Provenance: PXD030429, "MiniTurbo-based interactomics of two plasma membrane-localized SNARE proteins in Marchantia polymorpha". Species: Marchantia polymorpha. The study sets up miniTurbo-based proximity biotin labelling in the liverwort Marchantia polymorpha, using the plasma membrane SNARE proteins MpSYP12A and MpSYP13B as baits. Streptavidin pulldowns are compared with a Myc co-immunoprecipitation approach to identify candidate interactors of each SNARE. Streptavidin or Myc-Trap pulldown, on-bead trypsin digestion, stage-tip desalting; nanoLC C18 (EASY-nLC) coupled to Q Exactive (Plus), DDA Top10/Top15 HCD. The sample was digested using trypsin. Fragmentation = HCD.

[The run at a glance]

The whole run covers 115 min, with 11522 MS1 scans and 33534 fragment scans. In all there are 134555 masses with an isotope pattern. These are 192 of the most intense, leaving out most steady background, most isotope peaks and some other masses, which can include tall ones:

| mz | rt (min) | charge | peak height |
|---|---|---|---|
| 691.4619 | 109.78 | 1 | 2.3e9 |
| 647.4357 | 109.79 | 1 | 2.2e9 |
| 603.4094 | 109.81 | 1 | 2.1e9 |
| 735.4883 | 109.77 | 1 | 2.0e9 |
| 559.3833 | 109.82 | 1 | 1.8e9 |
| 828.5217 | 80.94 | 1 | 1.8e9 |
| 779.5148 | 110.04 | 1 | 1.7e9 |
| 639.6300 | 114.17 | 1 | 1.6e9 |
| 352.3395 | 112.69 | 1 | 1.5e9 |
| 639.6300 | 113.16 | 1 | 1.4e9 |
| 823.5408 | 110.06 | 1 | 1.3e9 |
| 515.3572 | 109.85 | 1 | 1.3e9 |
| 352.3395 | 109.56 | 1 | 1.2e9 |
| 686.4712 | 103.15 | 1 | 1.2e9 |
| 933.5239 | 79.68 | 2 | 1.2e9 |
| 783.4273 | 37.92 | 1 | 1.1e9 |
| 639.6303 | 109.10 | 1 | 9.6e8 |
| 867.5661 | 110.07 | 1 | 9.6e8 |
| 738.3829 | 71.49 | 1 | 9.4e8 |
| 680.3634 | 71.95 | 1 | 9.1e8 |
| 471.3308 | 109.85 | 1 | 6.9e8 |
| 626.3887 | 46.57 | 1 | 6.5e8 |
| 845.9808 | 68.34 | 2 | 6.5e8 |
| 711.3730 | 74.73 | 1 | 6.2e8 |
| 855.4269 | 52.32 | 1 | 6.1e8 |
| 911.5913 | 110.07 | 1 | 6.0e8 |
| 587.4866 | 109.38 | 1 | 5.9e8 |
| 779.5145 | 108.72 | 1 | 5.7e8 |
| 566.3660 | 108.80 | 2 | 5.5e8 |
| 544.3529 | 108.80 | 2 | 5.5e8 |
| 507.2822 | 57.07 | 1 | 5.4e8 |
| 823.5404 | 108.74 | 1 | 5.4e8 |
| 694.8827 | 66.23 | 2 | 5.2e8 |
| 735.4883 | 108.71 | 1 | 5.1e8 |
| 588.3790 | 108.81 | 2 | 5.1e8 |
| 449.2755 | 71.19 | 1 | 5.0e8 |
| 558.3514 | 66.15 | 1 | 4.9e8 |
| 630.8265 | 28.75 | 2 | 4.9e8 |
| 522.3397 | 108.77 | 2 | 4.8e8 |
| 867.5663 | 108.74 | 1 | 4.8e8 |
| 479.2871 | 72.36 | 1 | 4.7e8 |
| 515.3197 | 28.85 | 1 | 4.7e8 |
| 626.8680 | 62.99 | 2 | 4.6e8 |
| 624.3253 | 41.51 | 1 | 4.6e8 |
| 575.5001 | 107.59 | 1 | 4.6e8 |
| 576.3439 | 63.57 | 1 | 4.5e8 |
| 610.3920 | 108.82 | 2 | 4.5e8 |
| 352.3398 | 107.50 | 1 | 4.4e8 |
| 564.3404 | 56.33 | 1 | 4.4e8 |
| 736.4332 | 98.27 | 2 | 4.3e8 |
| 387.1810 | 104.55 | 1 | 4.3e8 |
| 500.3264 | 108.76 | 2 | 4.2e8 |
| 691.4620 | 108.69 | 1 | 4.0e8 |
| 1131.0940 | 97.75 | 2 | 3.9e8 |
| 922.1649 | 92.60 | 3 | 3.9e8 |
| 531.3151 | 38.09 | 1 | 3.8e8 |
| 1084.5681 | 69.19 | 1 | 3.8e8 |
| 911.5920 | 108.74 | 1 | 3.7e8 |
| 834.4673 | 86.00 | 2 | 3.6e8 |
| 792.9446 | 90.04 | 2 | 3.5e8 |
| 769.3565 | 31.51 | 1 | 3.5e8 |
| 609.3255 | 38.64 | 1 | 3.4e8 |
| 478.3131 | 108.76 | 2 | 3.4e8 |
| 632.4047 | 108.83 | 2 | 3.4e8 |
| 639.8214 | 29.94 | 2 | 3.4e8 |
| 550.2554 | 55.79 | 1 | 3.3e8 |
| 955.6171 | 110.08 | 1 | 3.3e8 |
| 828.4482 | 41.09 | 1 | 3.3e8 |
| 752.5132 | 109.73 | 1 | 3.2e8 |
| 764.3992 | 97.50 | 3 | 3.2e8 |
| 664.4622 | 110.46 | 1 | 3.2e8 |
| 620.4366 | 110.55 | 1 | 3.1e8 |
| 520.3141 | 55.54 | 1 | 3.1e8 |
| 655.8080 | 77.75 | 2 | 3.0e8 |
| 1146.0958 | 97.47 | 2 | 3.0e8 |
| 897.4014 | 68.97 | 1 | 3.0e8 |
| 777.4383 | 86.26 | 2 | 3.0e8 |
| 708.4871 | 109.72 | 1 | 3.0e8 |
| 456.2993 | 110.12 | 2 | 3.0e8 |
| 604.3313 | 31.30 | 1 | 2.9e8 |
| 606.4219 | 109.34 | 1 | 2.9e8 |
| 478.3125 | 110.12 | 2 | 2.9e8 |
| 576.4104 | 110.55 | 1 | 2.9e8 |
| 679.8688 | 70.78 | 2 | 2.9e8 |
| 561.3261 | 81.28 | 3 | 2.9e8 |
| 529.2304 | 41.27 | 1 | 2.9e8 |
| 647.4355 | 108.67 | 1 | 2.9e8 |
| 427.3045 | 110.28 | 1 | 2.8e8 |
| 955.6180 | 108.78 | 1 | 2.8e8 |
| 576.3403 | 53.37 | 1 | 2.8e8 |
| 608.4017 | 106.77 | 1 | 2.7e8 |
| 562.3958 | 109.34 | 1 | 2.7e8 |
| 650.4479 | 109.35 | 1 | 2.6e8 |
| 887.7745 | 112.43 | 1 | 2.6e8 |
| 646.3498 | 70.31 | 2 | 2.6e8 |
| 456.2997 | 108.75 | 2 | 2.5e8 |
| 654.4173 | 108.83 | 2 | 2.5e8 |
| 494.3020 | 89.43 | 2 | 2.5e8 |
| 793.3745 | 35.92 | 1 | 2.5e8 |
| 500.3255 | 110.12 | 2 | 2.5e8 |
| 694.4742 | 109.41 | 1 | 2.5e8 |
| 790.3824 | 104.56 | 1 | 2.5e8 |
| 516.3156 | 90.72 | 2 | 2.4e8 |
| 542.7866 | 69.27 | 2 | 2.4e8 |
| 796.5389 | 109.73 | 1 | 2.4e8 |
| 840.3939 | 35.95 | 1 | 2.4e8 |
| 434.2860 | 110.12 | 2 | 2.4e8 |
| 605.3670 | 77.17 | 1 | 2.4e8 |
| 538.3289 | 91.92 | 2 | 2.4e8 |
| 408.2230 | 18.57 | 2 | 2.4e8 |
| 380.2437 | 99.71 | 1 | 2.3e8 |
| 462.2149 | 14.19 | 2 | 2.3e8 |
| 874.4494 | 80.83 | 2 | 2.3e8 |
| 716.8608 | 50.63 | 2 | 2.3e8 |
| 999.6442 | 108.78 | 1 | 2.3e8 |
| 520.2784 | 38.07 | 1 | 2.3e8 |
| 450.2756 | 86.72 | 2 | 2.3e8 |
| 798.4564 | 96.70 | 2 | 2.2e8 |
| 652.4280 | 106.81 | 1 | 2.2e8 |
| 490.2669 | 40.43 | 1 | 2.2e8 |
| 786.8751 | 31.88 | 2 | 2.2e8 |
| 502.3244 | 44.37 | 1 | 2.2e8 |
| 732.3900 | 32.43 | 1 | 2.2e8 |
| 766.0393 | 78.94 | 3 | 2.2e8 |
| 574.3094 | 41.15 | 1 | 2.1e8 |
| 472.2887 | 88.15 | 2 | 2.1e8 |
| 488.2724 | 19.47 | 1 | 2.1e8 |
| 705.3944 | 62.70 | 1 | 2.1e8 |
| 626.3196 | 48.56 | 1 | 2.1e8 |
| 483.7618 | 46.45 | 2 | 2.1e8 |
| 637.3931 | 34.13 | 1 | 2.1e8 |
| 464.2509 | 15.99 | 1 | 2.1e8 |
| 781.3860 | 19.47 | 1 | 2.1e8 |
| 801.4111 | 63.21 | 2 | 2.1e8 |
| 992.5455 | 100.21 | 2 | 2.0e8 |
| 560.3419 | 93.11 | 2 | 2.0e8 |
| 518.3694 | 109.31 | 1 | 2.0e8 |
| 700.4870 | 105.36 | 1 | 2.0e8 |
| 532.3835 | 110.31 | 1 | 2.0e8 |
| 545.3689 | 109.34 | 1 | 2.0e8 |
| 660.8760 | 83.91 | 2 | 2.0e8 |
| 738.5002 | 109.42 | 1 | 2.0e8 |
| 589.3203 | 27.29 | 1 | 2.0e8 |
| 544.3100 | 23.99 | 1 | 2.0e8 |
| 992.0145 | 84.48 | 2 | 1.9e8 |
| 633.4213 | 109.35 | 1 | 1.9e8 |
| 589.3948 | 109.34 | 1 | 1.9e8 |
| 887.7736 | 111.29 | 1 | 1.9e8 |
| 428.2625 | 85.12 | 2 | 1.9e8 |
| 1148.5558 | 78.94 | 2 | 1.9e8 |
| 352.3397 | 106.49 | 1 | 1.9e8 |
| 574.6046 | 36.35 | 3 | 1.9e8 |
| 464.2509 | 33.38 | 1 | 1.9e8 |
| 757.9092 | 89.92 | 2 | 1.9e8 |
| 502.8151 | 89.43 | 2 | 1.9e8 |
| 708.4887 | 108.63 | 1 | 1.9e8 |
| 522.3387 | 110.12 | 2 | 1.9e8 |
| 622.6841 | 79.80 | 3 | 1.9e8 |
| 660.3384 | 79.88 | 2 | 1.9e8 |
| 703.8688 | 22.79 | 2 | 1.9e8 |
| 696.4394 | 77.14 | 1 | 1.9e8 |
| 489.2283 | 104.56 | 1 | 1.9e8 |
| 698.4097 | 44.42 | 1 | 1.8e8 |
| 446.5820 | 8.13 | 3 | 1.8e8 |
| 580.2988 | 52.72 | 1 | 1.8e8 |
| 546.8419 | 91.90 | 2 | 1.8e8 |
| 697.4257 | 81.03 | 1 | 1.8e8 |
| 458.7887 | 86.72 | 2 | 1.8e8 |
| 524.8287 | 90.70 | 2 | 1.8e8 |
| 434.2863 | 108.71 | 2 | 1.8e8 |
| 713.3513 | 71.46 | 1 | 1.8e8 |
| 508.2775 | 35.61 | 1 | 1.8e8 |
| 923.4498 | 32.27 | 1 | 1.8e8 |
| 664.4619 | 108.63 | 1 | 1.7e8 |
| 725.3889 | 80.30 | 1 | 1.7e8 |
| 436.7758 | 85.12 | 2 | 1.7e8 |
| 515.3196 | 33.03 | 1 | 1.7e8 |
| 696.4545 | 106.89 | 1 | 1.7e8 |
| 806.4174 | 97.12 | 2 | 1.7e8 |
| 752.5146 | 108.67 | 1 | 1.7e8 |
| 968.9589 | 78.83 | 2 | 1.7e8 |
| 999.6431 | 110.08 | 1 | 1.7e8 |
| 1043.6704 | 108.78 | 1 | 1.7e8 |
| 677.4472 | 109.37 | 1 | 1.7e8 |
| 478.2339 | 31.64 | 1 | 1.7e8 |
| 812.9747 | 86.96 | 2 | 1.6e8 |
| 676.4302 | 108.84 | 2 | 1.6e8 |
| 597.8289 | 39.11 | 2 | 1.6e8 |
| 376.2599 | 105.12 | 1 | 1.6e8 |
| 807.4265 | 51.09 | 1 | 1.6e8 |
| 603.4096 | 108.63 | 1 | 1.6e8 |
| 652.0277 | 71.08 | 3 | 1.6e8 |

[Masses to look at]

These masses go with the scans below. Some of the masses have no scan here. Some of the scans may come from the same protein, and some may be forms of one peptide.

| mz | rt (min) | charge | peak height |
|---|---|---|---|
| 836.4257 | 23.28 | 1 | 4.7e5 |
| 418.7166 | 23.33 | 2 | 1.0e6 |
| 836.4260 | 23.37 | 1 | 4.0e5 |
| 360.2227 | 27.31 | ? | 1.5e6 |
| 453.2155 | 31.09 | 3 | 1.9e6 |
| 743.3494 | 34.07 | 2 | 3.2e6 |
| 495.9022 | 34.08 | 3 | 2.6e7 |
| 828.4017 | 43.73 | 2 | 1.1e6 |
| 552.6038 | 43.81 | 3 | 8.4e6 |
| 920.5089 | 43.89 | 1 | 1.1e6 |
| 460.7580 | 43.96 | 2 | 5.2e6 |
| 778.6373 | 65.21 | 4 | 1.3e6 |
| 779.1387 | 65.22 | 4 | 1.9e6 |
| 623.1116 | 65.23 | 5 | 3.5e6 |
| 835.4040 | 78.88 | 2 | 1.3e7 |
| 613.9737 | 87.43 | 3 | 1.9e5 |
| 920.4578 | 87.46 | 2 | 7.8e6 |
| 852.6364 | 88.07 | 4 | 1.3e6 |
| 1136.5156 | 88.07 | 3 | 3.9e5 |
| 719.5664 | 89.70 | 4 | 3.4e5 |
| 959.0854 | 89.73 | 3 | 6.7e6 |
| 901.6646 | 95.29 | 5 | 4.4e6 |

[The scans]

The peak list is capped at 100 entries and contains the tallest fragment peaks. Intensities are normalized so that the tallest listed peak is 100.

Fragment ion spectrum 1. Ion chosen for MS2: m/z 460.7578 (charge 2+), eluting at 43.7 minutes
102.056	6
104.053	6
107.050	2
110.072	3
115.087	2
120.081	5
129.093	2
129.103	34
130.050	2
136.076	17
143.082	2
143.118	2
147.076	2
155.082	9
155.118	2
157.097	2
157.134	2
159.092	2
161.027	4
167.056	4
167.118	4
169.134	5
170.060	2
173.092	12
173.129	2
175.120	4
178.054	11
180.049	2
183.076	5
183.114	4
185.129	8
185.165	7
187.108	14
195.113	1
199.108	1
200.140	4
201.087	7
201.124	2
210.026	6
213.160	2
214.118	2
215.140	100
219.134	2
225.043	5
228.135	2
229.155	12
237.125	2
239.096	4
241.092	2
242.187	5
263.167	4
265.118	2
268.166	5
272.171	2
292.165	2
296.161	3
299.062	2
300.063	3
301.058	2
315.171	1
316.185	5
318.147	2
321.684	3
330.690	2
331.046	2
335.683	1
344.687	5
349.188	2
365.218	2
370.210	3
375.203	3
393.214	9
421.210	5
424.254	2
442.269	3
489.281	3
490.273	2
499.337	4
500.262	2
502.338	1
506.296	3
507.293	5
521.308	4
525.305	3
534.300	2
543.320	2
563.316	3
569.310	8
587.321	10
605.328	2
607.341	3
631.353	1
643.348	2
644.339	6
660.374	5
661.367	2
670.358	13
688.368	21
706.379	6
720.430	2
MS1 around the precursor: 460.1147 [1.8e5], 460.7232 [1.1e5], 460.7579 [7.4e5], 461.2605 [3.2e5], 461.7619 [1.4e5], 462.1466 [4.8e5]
Proposed sequence: EAIKYTPV
Match confidence: 95%
Source protein: Chloride channel protein (Mp_3g25240, A0AAF6B4L8)
Fragment matches:
- a1, 102.056
- imm Y, 136.076
- internal AI-CO, 157.134
- a2, 173.092
- b2-H2O, 183.076
- internal AI, 185.129
- internal TP, 199.108
- b2, 201.087
- y2, 215.140
- internal YT-CO, 237.125
- internal IK, 242.187
- internal YT, 265.118
- internal KY, 292.165
- b3-H2O, 296.161
- y3, 316.185
- b6-H2O²⁺, 344.687
- b7-H2O²⁺, 393.214
- b4-H2O, 424.254
- b4, 442.269
- internal IKYT, 506.296
- b5-H2O, 587.321
- b5, 605.328
- y5, 607.341
- b6-H2O, 688.368
- b6, 706.379
- y6, 720.430

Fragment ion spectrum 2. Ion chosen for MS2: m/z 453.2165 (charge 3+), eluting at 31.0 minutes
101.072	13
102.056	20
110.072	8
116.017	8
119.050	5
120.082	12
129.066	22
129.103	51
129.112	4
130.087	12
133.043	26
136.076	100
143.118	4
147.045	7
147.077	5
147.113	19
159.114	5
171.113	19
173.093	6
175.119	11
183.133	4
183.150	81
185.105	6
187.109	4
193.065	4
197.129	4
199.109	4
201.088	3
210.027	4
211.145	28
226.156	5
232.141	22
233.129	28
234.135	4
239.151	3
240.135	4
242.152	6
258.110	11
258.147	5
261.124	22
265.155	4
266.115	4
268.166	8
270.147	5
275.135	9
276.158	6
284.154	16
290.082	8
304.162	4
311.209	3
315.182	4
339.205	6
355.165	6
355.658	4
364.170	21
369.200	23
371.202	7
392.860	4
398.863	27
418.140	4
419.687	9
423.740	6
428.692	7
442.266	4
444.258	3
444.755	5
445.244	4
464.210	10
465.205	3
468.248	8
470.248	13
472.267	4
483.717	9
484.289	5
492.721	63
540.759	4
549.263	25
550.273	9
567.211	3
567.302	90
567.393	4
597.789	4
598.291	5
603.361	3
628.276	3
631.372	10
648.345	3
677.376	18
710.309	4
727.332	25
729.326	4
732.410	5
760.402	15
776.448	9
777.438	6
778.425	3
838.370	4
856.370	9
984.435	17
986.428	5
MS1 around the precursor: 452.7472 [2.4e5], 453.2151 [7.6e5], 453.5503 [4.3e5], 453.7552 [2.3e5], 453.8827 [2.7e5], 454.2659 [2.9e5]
Proposed sequence: YPIGAEC(cam)PTHGR
Match confidence: 99%
Source protein: Chloride channel protein (Mp_3g25240, A0AAF6B4L8)
Fragment matches:
- internal GA-CO, 101.072
- imm E, 102.056
- imm H, 110.072
- internal GA, 129.066
- imm R, 129.112
- imm C(cam), 133.043
- imm Y, 136.076
- internal IG-CO, 143.118
- internal IG, 171.113
- internal AE-CO, 173.093
- y1, 175.119
- internal PI-CO, 183.150
- y3²⁺, 185.105
- internal PT, 199.109
- internal AE, 201.088
- internal PI, 211.145
- y2, 232.141
- a2, 233.129
- a2 13C, 234.135
- internal IGA, 242.152
- internal GAE, 258.110
- b2, 261.124
- internal PIG, 268.166
- y5²⁺, 284.154
- internal EC(cam), 290.082
- internal PIGA, 339.205
- y6-H2O²⁺, 355.165
- y6-NH3²⁺, 355.658
- y6²⁺, 364.170
- y3, 369.200
- y11³⁺, 398.863
- internal GAEC(cam), 418.140
- y7-H2O²⁺, 419.687
- y7²⁺, 428.692
- y8²⁺, 464.210
- internal PIGAE, 468.248
- y4, 470.248
- y9-H2O²⁺, 483.717
- y9²⁺, 492.721
- y10²⁺, 549.263
- y5-NH3, 550.273
- y5, 567.302
- y11²⁺, 597.789
- y11²⁺ 13C, 598.291
- internal PIGAEC(cam), 628.276
- y6-NH3, 710.309
- y6, 727.332
- y7-H2O, 838.370
- y7, 856.370
- y9, 984.435

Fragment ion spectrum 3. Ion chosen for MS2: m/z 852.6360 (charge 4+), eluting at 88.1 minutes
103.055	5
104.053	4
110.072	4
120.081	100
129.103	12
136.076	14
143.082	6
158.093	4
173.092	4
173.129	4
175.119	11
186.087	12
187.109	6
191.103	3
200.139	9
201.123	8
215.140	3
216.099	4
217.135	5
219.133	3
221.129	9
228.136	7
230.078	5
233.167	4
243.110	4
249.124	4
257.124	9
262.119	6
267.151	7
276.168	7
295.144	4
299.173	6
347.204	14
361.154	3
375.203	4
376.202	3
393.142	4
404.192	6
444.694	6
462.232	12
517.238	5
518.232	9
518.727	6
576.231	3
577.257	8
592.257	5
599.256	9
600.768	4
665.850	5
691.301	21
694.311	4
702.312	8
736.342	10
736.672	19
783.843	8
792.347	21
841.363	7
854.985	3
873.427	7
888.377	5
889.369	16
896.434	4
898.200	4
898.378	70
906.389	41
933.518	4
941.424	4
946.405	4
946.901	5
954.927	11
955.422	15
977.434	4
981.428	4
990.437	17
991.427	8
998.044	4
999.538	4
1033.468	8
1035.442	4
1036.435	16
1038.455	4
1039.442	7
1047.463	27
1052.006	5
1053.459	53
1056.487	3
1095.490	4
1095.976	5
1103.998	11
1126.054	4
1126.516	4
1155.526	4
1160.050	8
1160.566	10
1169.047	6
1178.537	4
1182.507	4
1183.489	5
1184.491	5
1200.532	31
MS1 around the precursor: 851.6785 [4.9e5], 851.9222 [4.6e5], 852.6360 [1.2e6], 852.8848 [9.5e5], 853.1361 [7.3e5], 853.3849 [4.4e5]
Proposed sequence: AANFKGFHC(cam)PDGTYNDLANLFFNTNDDATR via the M+1 peak
Match confidence: 99%
Source protein: Chloride channel protein (Mp_3g25240, A0AAF6B4L8)
Fragment matches:
- imm H, 110.072
- imm F, 120.081
- imm Y, 136.076
- b2, 143.082
- y1-NH3, 158.093
- internal AT, 173.092
- y1, 175.119
- internal AN, 186.087
- internal NL-CO, 200.139
- internal NT, 216.099
- internal NL, 228.136
- internal ND, 230.078
- b3, 257.124
- internal NF, 262.119
- internal FF-CO, 267.151
- y2, 276.168
- internal FF, 295.144
- internal LAN, 299.173
- y3, 347.204
- internal NLF, 375.203
- internal YND, 393.142
- b4, 404.192
- y8-H2O²⁺, 444.694
- y4, 462.232
- b9²⁺, 517.238
- y9-H2O²⁺, 518.232
- y9-NH3²⁺, 518.727
- y5, 577.257
- y10-NH3²⁺, 592.257
- b16³⁺, 599.256
- y10²⁺, 600.768
- y6, 691.301
- b13²⁺, 702.312
- b20³⁺, 736.342
- b20³⁺ 13C, 736.672
- b14²⁺, 783.843
- y7, 792.347
- b8, 873.427
- y8-H2O, 888.377
- y8-NH3, 889.369
- b16²⁺, 898.378
- y8, 906.389
- b17-NH3²⁺, 946.405
- b17-NH3²⁺ 13C, 946.901
- b17²⁺, 954.927
- b17²⁺ 13C, 955.422
- b18-H2O²⁺, 981.428
- b18²⁺, 990.437
- b9, 1033.468
- y9-H2O, 1035.442
- y9-NH3, 1036.435
- b19-H2O²⁺, 1038.455
- b19²⁺, 1047.463
- y9, 1053.459
- b20-NH3²⁺, 1095.490
- b20²⁺, 1103.998
- y21-H2O²⁺, 1178.537
- y10-H2O, 1182.507
- y10-NH3, 1183.489
- y10-NH3 13C, 1184.491
- y10, 1200.532

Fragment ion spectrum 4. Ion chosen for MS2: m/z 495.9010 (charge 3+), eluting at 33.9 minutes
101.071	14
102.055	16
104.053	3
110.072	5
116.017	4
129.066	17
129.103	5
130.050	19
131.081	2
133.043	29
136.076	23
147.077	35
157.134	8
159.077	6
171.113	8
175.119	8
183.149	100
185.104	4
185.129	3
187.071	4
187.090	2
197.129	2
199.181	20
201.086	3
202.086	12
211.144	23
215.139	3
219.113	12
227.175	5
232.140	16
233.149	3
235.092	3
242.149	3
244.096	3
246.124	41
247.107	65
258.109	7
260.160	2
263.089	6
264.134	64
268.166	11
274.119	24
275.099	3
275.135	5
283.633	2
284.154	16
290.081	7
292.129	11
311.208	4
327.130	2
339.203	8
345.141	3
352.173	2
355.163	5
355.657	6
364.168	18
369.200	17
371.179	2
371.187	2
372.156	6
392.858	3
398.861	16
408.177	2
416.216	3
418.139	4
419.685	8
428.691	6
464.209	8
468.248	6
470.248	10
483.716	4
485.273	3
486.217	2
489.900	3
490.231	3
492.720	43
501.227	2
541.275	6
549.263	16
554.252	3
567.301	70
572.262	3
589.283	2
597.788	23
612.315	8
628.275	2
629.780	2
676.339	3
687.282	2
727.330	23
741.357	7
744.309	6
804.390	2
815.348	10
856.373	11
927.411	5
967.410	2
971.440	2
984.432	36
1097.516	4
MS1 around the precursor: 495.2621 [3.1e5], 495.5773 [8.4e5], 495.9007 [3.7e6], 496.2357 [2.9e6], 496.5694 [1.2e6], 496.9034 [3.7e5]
Relative to scan 2, this peptide measures about 128.05 Da heavier. Recurring here: that scan's y7, y7²⁺, y8²⁺, y9, y9²⁺, y10²⁺, y11²⁺ and y11³⁺.
Proposed sequence: QYPIGAEC(cam)PTHGR
Match confidence: 99%
Source protein: Chloride channel protein (Mp_3g25240, A0AAF6B4L8)
Fragment matches:
- a1, 101.071
- imm E, 102.055
- imm H, 110.072
- internal GA, 129.066
- imm C(cam), 133.043
- imm Y, 136.076
- internal IG, 171.113
- y1, 175.119
- internal PI-CO, 183.149
- y3²⁺, 185.104
- internal AE, 201.086
- internal PI, 211.144
- y2, 232.140
- internal IGA, 242.149
- internal GAE, 258.109
- a2, 264.134
- internal PIG, 268.166
- b2-H2O, 274.119
- b2-NH3, 275.099
- y5²⁺, 284.154
- internal EC(cam), 290.081
- b2, 292.129
- internal PIGA, 339.203
- y3-NH3, 352.173
- y6-H2O²⁺, 355.163
- y6-NH3²⁺, 355.657
- y6²⁺, 364.168
- y3, 369.200
- b3-NH3, 372.156
- y11³⁺, 398.861
- internal GAEC(cam), 418.139
- y7-H2O²⁺, 419.685
- y7²⁺, 428.691
- y8²⁺, 464.209
- internal PIGAE, 468.248
- y4, 470.248
- y9-H2O²⁺, 483.716
- precursor-H2O³⁺, 489.900
- precursor-NH3³⁺, 490.231
- y9²⁺, 492.720
- b5-H2O, 541.275
- y10²⁺, 549.263
- y5, 567.301
- y11²⁺, 597.788
- b6-H2O, 612.315
- internal PIGAEC(cam), 628.275
- y6, 727.330
- b7-H2O, 741.357
- y7, 856.373
- y8, 927.411
- y9-NH3, 967.410
- y9, 984.432
- y10, 1097.516

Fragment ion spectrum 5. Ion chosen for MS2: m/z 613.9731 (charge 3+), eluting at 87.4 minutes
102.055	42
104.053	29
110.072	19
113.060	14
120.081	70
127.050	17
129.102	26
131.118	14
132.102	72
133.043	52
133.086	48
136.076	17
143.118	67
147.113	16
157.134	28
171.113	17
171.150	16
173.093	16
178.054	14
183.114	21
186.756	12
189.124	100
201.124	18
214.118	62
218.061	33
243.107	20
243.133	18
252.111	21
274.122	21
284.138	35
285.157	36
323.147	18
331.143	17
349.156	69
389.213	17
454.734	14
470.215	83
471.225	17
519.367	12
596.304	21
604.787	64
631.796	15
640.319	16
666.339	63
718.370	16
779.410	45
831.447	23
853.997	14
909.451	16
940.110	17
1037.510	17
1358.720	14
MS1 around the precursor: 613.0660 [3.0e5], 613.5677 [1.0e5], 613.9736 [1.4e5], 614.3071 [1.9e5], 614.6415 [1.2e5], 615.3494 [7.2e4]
Proposed sequence: HNAFPVLEENGAVLC(cam)GL
Match confidence: 99%
Source protein: Chloride channel protein (Mp_3g25240, A0AAF6B4L8)
Fragment matches:
- imm E, 102.055
- imm H, 110.072
- imm F, 120.081
- y1, 132.102
- imm C(cam), 133.043
- y2-H2O, 171.113
- y2, 189.124
- internal C(cam)G, 218.061
- internal LE, 243.133
- b2, 252.111
- internal LC(cam), 274.122
- b5²⁺, 284.138
- b3, 323.147
- y3-H2O, 331.143
- y3, 349.156
- b8²⁺, 454.734
- b4, 470.215
- b11²⁺, 604.787
- b12-NH3²⁺, 631.796
- b6, 666.339
- b7, 779.410
- b9, 1037.510

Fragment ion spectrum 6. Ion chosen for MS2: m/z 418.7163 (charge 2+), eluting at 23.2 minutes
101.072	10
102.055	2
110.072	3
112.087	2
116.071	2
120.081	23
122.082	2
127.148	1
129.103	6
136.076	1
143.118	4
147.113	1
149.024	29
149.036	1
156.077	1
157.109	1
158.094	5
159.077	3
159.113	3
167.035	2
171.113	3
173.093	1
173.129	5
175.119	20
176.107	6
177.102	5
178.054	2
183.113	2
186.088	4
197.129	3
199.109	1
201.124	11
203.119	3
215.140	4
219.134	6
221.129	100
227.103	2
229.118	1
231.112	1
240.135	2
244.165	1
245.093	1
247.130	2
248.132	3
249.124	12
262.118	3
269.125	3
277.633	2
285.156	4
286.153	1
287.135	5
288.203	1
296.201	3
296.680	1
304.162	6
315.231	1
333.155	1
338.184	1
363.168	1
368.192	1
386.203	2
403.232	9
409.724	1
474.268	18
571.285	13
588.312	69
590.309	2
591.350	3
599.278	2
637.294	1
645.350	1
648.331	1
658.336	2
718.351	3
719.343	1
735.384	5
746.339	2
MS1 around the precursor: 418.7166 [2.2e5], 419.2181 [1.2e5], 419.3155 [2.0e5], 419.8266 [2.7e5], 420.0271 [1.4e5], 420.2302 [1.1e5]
Proposed sequence: TFNAVER
Match confidence: 99%
Source protein: Chloride channel protein (Mp_3g25240, A0AAF6B4L8)
Fragment matches:
- imm E, 102.055
- imm R-NH3, 112.087
- imm F, 120.081
- internal AV-CO, 143.118
- y1-H2O, 157.109
- y1-NH3, 158.094
- internal AV, 171.113
- y1, 175.119
- internal NA, 186.088
- internal VE-CO, 201.124
- a2, 221.129
- internal VE, 229.118
- b2-H2O, 231.112
- b2, 249.124
- internal FN, 262.118
- internal NAV, 285.156
- y2-H2O, 286.153
- y2-NH3, 287.135
- y2, 304.162
- internal FNA, 333.155
- b3, 363.168
- y6²⁺, 368.192
- y3-NH3, 386.203
- y3, 403.232
- y4, 474.268
- y5-NH3, 571.285
- y5, 588.312
- y6-NH3, 718.351
- y6, 735.384

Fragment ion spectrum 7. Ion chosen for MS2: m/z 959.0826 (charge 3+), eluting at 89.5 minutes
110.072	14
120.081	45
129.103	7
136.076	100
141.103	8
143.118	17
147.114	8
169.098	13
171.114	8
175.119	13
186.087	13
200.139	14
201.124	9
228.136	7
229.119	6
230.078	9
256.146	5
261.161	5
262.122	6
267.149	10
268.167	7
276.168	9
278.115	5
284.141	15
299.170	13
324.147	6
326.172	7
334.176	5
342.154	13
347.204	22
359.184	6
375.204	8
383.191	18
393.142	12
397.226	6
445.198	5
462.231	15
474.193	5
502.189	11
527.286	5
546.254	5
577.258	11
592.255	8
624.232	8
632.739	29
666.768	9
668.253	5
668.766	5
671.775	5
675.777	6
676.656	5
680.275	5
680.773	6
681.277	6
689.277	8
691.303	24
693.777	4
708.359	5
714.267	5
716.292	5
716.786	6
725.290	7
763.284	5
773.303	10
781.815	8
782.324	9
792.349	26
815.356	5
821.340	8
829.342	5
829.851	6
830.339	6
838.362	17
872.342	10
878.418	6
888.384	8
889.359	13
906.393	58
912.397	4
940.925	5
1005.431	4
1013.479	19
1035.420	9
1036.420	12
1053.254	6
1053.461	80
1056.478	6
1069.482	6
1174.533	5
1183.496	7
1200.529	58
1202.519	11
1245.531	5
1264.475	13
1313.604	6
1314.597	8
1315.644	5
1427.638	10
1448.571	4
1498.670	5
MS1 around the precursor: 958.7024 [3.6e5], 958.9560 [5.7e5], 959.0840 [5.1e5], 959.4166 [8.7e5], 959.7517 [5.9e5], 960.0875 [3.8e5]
Proposed sequence: GFHC(cam)PDGTYNDLANLFFNTNDDATR
Match confidence: 99%
Source protein: Chloride channel protein (Mp_3g25240, A0AAF6B4L8)
Fragment matches:
- imm H, 110.072
- imm F, 120.081
- imm Y, 136.076
- y1, 175.119
- internal AN, 186.087
- internal NL-CO, 200.139
- internal DL-CO, 201.124
- internal NL, 228.136
- internal DL, 229.119
- internal ND, 230.078
- internal LF, 261.161
- y2, 276.168
- internal YN, 278.115
- internal LAN, 299.170
- b3-H2O, 324.147
- b3, 342.154
- y3, 347.204
- internal NLF, 375.204
- internal YND, 393.142
- y4-NH3, 445.198
- y4, 462.231
- a4, 474.193
- b4, 502.189
- y5, 577.258
- y10-NH3²⁺, 592.255
- b11-NH3²⁺, 624.232
- b11²⁺, 632.739
- b12-H2O²⁺, 680.275
- b12-NH3²⁺, 680.773
- b12-NH3²⁺ 13C, 681.277
- b12²⁺, 689.277
- y6, 691.303
- b6, 714.267
- b13-NH3²⁺, 716.292
- b14-NH3²⁺, 773.303
- b14²⁺, 781.815
- b14²⁺ 13C, 782.324
- y7, 792.349
- b15-NH3²⁺, 829.851
- b15²⁺, 838.362
- b8, 872.342
- y8-H2O, 888.384
- y8-NH3, 889.359
- y8, 906.393
- y9-NH3, 1036.420
- y9, 1053.461
- y10-NH3, 1183.496
- y10, 1200.529
- b11, 1264.475
- y11, 1313.604
- y11 13C, 1314.597
- y12, 1427.638
- b13, 1448.571

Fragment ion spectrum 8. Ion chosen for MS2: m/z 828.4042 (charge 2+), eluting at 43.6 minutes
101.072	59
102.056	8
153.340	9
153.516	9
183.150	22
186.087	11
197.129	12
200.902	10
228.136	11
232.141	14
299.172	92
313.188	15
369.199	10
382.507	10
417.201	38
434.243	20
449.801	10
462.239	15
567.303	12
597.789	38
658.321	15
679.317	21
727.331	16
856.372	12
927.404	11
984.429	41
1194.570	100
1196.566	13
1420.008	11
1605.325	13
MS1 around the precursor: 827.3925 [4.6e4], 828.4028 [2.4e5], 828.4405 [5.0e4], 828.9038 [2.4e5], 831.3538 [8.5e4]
Compared with scan 4, this peptide measures about 170.11 Da heavier. Shared peaks include that scan's y2, y3, y5, y6, y7, y8, y9 and y11²⁺. Shifted by that mass: that scan's b2 to 462.239 (b4 here).
Proposed sequence: IGQYPIGAEC(cam)PTHGR
Match confidence: 99%
Source protein: Chloride channel protein (Mp_3g25240, A0AAF6B4L8)
Fragment matches:
- imm Q, 101.072
- imm E, 102.056
- internal GQ, 186.087
- y2, 232.141
- b3, 299.172
- y3, 369.199
- a4, 434.243
- b4, 462.239
- y5, 567.303
- y11²⁺, 597.789
- y12²⁺, 679.317
- y6, 727.331
- y7, 856.372
- y8, 927.404
- y9, 984.429
- y11, 1194.570

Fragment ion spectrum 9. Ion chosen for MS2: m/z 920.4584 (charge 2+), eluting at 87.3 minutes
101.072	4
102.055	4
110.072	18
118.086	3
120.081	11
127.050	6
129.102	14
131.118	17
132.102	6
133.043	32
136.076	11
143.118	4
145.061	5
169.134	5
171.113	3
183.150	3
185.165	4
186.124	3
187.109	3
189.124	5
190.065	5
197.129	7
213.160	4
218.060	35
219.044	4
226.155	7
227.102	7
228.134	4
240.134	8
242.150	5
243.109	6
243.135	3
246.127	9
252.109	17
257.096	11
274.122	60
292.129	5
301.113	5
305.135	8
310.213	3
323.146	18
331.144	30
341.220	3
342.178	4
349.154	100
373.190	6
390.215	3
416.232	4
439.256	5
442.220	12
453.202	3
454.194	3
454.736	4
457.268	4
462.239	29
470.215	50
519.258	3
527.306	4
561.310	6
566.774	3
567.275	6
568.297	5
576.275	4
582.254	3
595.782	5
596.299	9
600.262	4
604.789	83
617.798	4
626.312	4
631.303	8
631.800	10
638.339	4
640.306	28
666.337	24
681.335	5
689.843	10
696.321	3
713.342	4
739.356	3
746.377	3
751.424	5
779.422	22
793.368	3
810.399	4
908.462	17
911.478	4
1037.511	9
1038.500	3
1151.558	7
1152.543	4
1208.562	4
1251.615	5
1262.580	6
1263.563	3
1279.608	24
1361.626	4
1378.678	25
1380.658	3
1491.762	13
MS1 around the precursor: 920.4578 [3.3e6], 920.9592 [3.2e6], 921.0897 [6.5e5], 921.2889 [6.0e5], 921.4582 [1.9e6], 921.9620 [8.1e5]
Same neutral mass as scan 5, in a different charge state and at about the same time. Recurring here: scan 5's b6, b7, b8²⁺, b9, b11²⁺, y1, y2 and y3.
Proposed sequence: HNAFPVLEENGAVLC(cam)GL
Match confidence: 99%
Source protein: Chloride channel protein (Mp_3g25240, A0AAF6B4L8)
Fragment matches:
- imm E, 102.055
- imm H, 110.072
- imm F, 120.081
- y1, 132.102
- imm C(cam), 133.043
- internal PV-CO, 169.134
- y2-H2O, 171.113
- internal VL-CO, 185.165
- y2, 189.124
- internal C(cam)G-CO, 190.065
- internal PV, 197.129
- internal VL, 213.160
- internal C(cam)G, 218.060
- internal GAV, 228.134
- internal NGA, 243.109
- internal LE, 243.135
- internal LC(cam)-CO, 246.127
- b2, 252.109
- internal LC(cam), 274.122
- internal ENG, 301.113
- b3-H2O, 305.135
- internal PVL, 310.213
- b3, 323.146
- y3-H2O, 331.144
- internal GAVL, 341.220
- internal NGAV, 342.178
- y3, 349.154
- internal VLC(cam), 373.190
- internal PVLE, 439.256
- a4, 442.220
- b8²⁺, 454.736
- y4, 462.239
- b4, 470.215
- b9²⁺, 519.258
- y5, 561.310
- b5, 567.275
- internal PVLEE, 568.297
- b10²⁺, 576.275
- b11-H2O²⁺, 595.782
- b11²⁺, 604.789
- b12-H2O²⁺, 631.303
- b12-NH3²⁺, 631.800
- a6, 638.339
- b12²⁺, 640.306
- b6, 666.337
- b13-NH3²⁺, 681.335
- b13²⁺, 689.843
- b14²⁺, 746.377
- a7, 751.424
- b7, 779.422
- b8, 908.462
- b9, 1037.511
- b10, 1151.558
- b11, 1208.562
- a12, 1251.615
- b12-NH3, 1262.580
- b12, 1279.608
- b13, 1378.678
- b14, 1491.762

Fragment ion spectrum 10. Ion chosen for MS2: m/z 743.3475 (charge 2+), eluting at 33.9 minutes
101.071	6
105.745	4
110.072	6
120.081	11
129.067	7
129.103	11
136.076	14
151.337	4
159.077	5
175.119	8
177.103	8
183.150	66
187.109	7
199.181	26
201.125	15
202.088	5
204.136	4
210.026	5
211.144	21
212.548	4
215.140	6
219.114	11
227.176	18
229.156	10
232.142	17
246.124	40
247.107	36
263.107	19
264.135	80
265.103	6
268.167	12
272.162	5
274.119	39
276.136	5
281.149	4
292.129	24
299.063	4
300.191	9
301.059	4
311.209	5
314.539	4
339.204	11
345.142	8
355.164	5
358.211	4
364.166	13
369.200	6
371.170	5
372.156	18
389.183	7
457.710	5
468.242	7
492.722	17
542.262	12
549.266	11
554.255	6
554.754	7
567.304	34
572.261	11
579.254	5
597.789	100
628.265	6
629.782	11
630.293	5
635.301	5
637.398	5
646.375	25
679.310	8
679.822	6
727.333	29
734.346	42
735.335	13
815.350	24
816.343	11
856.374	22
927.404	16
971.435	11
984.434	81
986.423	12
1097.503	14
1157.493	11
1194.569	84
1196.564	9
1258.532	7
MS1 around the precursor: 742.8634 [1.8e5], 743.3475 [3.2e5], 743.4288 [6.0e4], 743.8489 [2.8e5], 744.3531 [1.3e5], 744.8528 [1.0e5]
Same neutral mass as scan 4, at another charge and at about the same time. Recurring here: scan 4's y6, y6²⁺, y7, y8, y9, y9²⁺, y10²⁺ and y11²⁺.
Proposed sequence: QYPIGAEC(cam)PTHGR
Match confidence: 99%
Source protein: Chloride channel protein (Mp_3g25240, A0AAF6B4L8)
Fragment matches:
- a1, 101.071
- imm H, 110.072
- internal GA, 129.067
- imm Y, 136.076
- y1, 175.119
- internal PI-CO, 183.150
- internal PI, 211.144
- y2, 232.142
- a2, 264.135
- internal PIG, 268.167
- b2-H2O, 274.119
- b2, 292.129
- internal PIGA, 339.204
- y6-H2O²⁺, 355.164
- y6²⁺, 364.166
- y3, 369.200
- b3-H2O, 371.170
- b3-NH3, 372.156
- b3, 389.183
- internal PIGAE, 468.242
- y9²⁺, 492.722
- b5-NH3, 542.262
- y10²⁺, 549.266
- y5, 567.304
- y11²⁺, 597.789
- y6, 727.333
- precursor-H2O²⁺, 734.346
- y7, 856.374
- y8, 927.404
- y9, 984.434
- y11, 1194.569

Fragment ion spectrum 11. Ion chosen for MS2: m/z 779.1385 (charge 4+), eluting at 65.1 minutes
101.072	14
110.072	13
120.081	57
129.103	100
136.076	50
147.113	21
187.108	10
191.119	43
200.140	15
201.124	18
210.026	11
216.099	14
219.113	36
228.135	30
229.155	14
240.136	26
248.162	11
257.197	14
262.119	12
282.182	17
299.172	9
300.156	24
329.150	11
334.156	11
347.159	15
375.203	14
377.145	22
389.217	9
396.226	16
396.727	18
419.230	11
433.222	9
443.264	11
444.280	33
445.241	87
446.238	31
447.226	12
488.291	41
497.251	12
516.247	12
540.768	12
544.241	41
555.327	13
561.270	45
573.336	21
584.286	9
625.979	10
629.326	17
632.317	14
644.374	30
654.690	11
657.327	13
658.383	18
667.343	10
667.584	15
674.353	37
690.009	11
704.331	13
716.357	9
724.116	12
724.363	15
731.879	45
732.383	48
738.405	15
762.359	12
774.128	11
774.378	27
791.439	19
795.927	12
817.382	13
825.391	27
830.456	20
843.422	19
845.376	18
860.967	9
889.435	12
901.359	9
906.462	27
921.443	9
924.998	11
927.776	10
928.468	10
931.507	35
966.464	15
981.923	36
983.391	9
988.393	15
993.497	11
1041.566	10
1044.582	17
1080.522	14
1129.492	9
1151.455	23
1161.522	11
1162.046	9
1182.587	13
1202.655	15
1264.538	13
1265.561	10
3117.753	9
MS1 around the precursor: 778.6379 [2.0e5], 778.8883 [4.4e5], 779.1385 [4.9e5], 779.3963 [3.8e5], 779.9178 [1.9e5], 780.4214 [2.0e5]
Proposed sequence: AFLDHSDDSYIEKKPALTSSDFAKPGSGK via the M+2 peak
Match confidence: 99%
Source protein: Chloride channel protein (Mp_3g25240, A0AAF6B4L8)
Fragment matches:
- imm H, 110.072
- imm F, 120.081
- y1-H2O, 129.103
- imm Y, 136.076
- y1, 147.113
- y2-NH3, 187.108
- a2, 191.119
- b2, 219.113
- internal PAL, 282.182
- y8²⁺, 396.226
- y8²⁺ 13C, 396.727
- a4, 419.230
- y5, 445.241
- b4, 447.226
- y10²⁺, 497.251
- y11²⁺, 540.768
- y6-H2O, 555.327
- y6, 573.336
- b5, 584.286
- y7, 644.374
- y14-H2O²⁺, 674.353
- y15²⁺, 731.879
- y15²⁺ 13C, 732.383
- precursor-H2O⁴⁺, 774.128
- b21³⁺, 774.378
- y8, 791.439
- y16²⁺, 795.927
- b14²⁺, 825.391
- y24³⁺, 843.422
- y9-NH3, 889.435
- b8, 901.359
- y9, 906.462
- b9, 988.393
- y10, 993.497
- y11, 1080.522
- b10, 1151.455
- b11, 1264.538

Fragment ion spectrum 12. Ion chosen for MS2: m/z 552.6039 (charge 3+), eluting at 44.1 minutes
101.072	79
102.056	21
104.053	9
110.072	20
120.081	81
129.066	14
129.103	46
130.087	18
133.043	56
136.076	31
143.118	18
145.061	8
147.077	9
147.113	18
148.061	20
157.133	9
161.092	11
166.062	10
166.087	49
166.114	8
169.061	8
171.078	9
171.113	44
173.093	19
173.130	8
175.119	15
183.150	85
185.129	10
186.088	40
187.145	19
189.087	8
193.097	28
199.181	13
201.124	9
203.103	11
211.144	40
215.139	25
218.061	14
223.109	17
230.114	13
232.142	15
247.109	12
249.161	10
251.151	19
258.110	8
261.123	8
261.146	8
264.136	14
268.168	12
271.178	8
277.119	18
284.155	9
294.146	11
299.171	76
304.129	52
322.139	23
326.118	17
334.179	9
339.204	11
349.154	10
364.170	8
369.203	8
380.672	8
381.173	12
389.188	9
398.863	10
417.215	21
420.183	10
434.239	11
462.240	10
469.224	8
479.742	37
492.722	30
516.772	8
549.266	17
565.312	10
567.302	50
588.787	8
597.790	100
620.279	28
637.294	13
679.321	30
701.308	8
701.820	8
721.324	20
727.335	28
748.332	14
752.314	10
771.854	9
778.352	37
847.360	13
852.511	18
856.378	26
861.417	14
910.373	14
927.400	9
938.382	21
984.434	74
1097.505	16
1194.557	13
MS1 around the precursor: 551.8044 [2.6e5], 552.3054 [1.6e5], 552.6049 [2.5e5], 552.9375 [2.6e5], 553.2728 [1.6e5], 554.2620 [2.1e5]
Same neutral mass as scan 8, in a different charge state and at about the same time. The peaks in common include scan 8's y5, y6, y7, y8, y9, y11, y11²⁺ and y12²⁺.
Proposed sequence: IGQYPIGAEC(cam)PTHGR
Match confidence: 99%
Source protein: Chloride channel protein (Mp_3g25240, A0AAF6B4L8)
Fragment matches:
- imm Q, 101.072
- imm E, 102.056
- imm H, 110.072
- imm C(cam), 133.043
- imm Y, 136.076
- a2, 143.118
- b2, 171.113
- y1, 175.119
- y2, 232.142
- internal GAE, 258.110
- internal PIG, 268.168
- a3, 271.178
- y5²⁺, 284.155
- b3, 299.171
- internal PIGA, 339.204
- internal GQY, 349.154
- y6²⁺, 364.170
- y3, 369.203
- y7-NH3²⁺, 420.183
- a4, 434.239
- b4, 462.240
- y9²⁺, 492.722
- y10²⁺, 549.266
- y5, 567.302
- y11-H2O²⁺, 588.787
- y11²⁺, 597.790
- y12²⁺, 679.321
- y6, 727.335
- y14²⁺, 771.854
- y7, 856.378
- y8-NH3, 910.373
- y8, 927.400
- y9, 984.434
- y10, 1097.505
- y11, 1194.557

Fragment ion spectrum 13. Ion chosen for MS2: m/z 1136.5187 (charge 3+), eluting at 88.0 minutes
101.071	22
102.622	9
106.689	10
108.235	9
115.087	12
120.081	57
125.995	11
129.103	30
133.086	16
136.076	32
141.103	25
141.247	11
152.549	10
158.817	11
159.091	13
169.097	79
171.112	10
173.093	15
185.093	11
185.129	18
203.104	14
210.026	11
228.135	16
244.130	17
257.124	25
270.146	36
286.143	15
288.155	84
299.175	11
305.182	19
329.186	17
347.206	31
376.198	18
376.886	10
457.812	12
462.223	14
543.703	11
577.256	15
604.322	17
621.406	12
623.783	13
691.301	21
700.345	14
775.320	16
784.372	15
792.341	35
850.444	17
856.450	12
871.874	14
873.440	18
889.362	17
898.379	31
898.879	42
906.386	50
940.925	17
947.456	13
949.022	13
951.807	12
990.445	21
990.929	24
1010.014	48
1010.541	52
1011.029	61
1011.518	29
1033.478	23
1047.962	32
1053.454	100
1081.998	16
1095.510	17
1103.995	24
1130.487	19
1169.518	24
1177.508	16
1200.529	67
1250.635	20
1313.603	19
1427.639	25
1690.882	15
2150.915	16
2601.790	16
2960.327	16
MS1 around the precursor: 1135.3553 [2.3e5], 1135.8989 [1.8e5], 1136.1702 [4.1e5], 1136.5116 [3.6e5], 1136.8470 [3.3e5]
Proposed sequence: AANFKGFHC(cam)PDGTYNDLANLFFNTNDDATR via the M+1 peak
Match confidence: 85%
Lower-ranked matches: other - 15%
Source protein: Chloride channel protein (Mp_3g25240, A0AAF6B4L8)
Fragment matches:
- a2, 115.087
- imm F, 120.081
- imm Y, 136.076
- b3, 257.124
- y3, 347.206
- y4, 462.223
- y5, 577.256
- y6, 691.301
- y7-NH3, 775.320
- y7, 792.341
- b8, 873.440
- y8-NH3, 889.362
- b16²⁺, 898.379
- b16²⁺ 13C, 898.879
- y8, 906.386
- b18²⁺, 990.445
- b9, 1033.478
- y9, 1053.454
- b20-NH3²⁺, 1095.510
- b20²⁺, 1103.995
- precursor-NH3³⁺, 1130.487
- y10, 1200.529
- y11, 1313.603
- y12, 1427.639

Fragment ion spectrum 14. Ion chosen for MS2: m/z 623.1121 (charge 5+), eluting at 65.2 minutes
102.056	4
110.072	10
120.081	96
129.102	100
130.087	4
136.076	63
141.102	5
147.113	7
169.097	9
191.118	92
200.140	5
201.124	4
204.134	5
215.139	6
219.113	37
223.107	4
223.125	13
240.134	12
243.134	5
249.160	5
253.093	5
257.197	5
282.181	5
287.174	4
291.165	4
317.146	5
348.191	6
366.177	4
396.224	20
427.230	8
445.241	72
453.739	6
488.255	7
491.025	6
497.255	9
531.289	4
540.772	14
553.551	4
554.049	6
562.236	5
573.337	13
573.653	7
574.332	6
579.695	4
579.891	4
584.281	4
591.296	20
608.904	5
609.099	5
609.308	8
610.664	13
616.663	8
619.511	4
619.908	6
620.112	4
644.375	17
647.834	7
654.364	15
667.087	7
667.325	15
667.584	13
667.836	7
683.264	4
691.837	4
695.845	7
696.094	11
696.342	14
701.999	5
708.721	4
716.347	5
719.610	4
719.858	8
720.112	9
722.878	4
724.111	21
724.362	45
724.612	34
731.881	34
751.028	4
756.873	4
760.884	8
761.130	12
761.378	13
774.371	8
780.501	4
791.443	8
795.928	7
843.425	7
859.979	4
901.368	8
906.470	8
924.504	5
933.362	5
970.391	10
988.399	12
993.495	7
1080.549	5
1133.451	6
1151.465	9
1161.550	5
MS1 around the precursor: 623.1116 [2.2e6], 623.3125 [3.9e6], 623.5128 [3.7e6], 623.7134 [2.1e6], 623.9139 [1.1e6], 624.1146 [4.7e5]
Proposed sequence: AFLDHSDDSYIEKKPALTSSDFAKPGSGK
Match confidence: 99%
Source protein: Chloride channel protein (Mp_3g25240, A0AAF6B4L8)
Fragment matches:
- imm E, 102.056
- imm H, 110.072
- imm F, 120.081
- y1-H2O, 129.102
- y1-NH3, 130.087
- imm Y, 136.076
- internal PA-CO, 141.102
- y1, 147.113
- internal PA, 169.097
- a2, 191.118
- internal AK, 200.140
- y2, 204.134
- internal LT, 215.139
- b2, 219.113
- y5²⁺, 223.125
- internal IE, 243.134
- internal DH, 253.093
- internal KK, 257.197
- internal PAL, 282.181
- y6²⁺, 287.174
- y3, 291.165
- y4, 348.191
- internal LDH, 366.177
- y8²⁺, 396.224
- y5-H2O, 427.230
- y5, 445.241
- y9²⁺, 453.739
- y15³⁺, 488.255
- y10²⁺, 497.255
- y11²⁺, 540.772
- y6, 573.337
- y17³⁺, 573.653
- b5, 584.281
- y12²⁺, 591.296
- y28⁵⁺, 608.904
- y28⁵⁺ 13C, 609.099
- y18³⁺, 616.663
- precursor-H2O⁵⁺, 619.511
- y7, 644.375
- y13²⁺, 647.834
- y19³⁺, 654.364
- y20³⁺, 708.721
- y15-H2O²⁺, 722.878
- y15²⁺, 731.881
- b21³⁺, 774.371
- y8, 791.443
- y16²⁺, 795.928
- y24³⁺, 843.425
- y17²⁺, 859.979
- b8, 901.368
- y9, 906.470
- y18²⁺, 924.504
- b9-H2O, 970.391
- b9, 988.399
- y10, 993.495
- b10-H2O, 1133.451
- b10, 1151.465

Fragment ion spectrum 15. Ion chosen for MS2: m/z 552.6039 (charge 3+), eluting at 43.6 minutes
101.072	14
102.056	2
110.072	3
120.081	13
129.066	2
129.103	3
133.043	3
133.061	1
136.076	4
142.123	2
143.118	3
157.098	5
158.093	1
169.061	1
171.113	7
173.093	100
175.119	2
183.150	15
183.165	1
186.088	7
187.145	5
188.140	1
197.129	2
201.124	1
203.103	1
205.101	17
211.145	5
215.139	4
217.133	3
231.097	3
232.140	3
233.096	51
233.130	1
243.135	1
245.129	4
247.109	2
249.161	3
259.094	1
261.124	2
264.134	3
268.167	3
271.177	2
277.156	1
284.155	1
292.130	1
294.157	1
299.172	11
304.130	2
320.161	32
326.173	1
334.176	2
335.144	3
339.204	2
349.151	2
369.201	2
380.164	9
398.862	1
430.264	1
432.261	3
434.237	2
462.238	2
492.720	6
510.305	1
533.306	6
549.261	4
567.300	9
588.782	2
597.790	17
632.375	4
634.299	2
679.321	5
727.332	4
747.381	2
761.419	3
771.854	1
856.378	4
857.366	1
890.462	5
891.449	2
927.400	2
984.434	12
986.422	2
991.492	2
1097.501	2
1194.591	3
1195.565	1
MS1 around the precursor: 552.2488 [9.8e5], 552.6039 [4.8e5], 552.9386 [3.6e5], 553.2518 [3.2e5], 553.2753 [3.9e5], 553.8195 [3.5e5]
The same precursor as scan 12. The peaks in common include scan 12's y6, y7, y9, y9²⁺, y10²⁺, y11²⁺, y12²⁺ and y14²⁺.
Proposed sequence: IGQYPIGAEC(cam)PTHGR
Match confidence: 99%
Source protein: Chloride channel protein (Mp_3g25240, A0AAF6B4L8)
Fragment matches:
- imm Q, 101.072
- imm E, 102.056
- imm H, 110.072
- imm C(cam), 133.043
- imm Y, 136.076
- a2, 143.118
- y1-NH3, 158.093
- b2, 171.113
- y1, 175.119
- y2, 232.140
- internal PIG, 268.167
- a3, 271.177
- y5²⁺, 284.155
- b3, 299.172
- internal PIGA, 339.204
- internal GQY, 349.151
- y3, 369.201
- b4, 462.238
- y9²⁺, 492.720
- y10²⁺, 549.261
- y5, 567.300
- y11-H2O²⁺, 588.782
- y11²⁺, 597.790
- y12²⁺, 679.321
- y6, 727.332
- y14²⁺, 771.854
- y7, 856.378
- y9, 984.434

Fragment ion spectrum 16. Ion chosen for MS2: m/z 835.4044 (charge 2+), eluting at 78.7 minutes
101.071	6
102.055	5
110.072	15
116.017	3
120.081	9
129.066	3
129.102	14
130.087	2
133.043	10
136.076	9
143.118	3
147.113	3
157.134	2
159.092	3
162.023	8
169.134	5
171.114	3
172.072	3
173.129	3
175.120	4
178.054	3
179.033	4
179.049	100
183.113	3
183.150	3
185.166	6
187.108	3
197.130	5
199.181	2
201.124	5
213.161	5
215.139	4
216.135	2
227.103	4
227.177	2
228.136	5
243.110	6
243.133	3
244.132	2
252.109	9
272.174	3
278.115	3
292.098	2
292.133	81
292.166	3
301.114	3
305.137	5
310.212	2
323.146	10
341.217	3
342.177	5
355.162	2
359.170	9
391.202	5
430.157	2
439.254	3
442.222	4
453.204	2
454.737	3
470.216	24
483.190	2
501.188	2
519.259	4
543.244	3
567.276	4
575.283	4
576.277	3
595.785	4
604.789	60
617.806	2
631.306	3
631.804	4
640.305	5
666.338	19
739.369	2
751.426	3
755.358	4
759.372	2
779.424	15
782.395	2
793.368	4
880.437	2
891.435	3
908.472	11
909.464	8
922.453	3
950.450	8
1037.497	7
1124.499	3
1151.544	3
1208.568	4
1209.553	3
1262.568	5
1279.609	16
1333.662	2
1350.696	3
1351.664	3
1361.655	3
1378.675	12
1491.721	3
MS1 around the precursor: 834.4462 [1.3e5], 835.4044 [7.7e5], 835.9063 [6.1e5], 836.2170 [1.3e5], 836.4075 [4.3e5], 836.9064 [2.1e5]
Compared with scan 5, this peptide measures about 170.10 Da lighter. Recurring here: that scan's b2, b3, b4, b6, b7, b8²⁺, b9 and b11²⁺. Moved by the same mass: that scan's y3 to 179.049 (y1 here).
Proposed sequence: HNAFPVLEENGAVLC(cam)
Match confidence: 99%
Source protein: Chloride channel protein (Mp_3g25240, A0AAF6B4L8)
Fragment matches:
- internal GA-CO, 101.071
- imm E, 102.055
- imm H, 110.072
- imm F, 120.081
- internal GA, 129.066
- imm C(cam), 133.043
- internal AV-CO, 143.118
- internal PV-CO, 169.134
- internal AV, 171.114
- internal NG, 172.072
- y1, 179.049
- internal VL-CO, 185.166
- internal PV, 197.130
- internal VL, 213.161
- internal LE-CO, 215.139
- internal GAV, 228.136
- internal NGA, 243.110
- internal LE, 243.133
- b2, 252.109
- y2, 292.133
- internal ENG, 301.114
- b3-H2O, 305.137
- internal PVL, 310.212
- b3, 323.146
- internal GAVL, 341.217
- internal NGAV, 342.177
- y3, 391.202
- internal EENG, 430.157
- internal PVLE, 439.254
- a4, 442.222
- b8²⁺, 454.737
- b4, 470.216
- y5, 519.259
- b5, 567.276
- b10²⁺, 576.277
- b11-H2O²⁺, 595.785
- b11²⁺, 604.789
- b12-H2O²⁺, 631.306
- b12-NH3²⁺, 631.804
- b12²⁺, 640.305
- b6, 666.338
- a7, 751.426
- b7, 779.424
- b8-NH3, 891.435
- b8, 908.472
- b9, 1037.497
- b10, 1151.544
- b11, 1208.568
- b12-NH3, 1262.568
- b12, 1279.609
- b13-NH3, 1361.655
- b13, 1378.675

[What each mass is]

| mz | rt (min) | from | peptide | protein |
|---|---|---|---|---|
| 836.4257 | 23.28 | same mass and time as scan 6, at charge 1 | TFNAVER | Chloride channel protein (A0AAF6B4L8) |
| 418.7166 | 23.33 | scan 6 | TFNAVER | Chloride channel protein (A0AAF6B4L8) |
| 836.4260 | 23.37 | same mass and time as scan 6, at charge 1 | TFNAVER | Chloride channel protein (A0AAF6B4L8) |
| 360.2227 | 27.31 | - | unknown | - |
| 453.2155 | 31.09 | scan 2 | YPIGAEC(cam)PTHGR | Chloride channel protein (A0AAF6B4L8) |
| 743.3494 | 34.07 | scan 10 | QYPIGAEC(cam)PTHGR | Chloride channel protein (A0AAF6B4L8) |
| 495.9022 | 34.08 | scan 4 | QYPIGAEC(cam)PTHGR | Chloride channel protein (A0AAF6B4L8) |
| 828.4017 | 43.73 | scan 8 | IGQYPIGAEC(cam)PTHGR | Chloride channel protein (A0AAF6B4L8) |
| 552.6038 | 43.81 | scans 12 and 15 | IGQYPIGAEC(cam)PTHGR | Chloride channel protein (A0AAF6B4L8) |
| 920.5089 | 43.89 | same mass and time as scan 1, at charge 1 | EAIKYTPV | Chloride channel protein (A0AAF6B4L8) |
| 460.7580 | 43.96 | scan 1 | EAIKYTPV | Chloride channel protein (A0AAF6B4L8) |
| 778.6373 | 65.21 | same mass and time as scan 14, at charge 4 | AFLDHSDDSYIEKKPALTSSDFAKPGSGK | Chloride channel protein (A0AAF6B4L8) |
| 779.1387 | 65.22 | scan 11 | AFLDHSDDSYIEKKPALTSSDFAKPGSGK via the M+2 peak | Chloride channel protein (A0AAF6B4L8) |
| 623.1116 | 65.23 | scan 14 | AFLDHSDDSYIEKKPALTSSDFAKPGSGK | Chloride channel protein (A0AAF6B4L8) |
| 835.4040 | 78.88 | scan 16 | HNAFPVLEENGAVLC(cam) | Chloride channel protein (A0AAF6B4L8) |
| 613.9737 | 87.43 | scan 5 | HNAFPVLEENGAVLC(cam)GL | Chloride channel protein (A0AAF6B4L8) |
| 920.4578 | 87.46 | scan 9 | HNAFPVLEENGAVLC(cam)GL | Chloride channel protein (A0AAF6B4L8) |
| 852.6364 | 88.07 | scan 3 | AANFKGFHC(cam)PDGTYNDLANLFFNTNDDATR via the M+1 peak | Chloride channel protein (A0AAF6B4L8) |
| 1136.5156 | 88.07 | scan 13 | AANFKGFHC(cam)PDGTYNDLANLFFNTNDDATR via the M+1 peak | Chloride channel protein (A0AAF6B4L8) |
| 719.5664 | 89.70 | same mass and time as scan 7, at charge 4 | GFHC(cam)PDGTYNDLANLFFNTNDDATR | Chloride channel protein (A0AAF6B4L8) |
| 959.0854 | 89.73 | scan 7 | GFHC(cam)PDGTYNDLANLFFNTNDDATR | Chloride channel protein (A0AAF6B4L8) |
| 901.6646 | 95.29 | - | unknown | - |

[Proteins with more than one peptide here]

- Scans 1, 2, 3, 4, 5, 6, 7, 8, 9, 10, 11, 12, 13, 14, 15 and 16: 10 peptides of Chloride channel protein (Mp_3g25240, A0AAF6B4L8). These scans cover residues 421-465, 619-633, 646-662 and 676-704 of its 792 residues.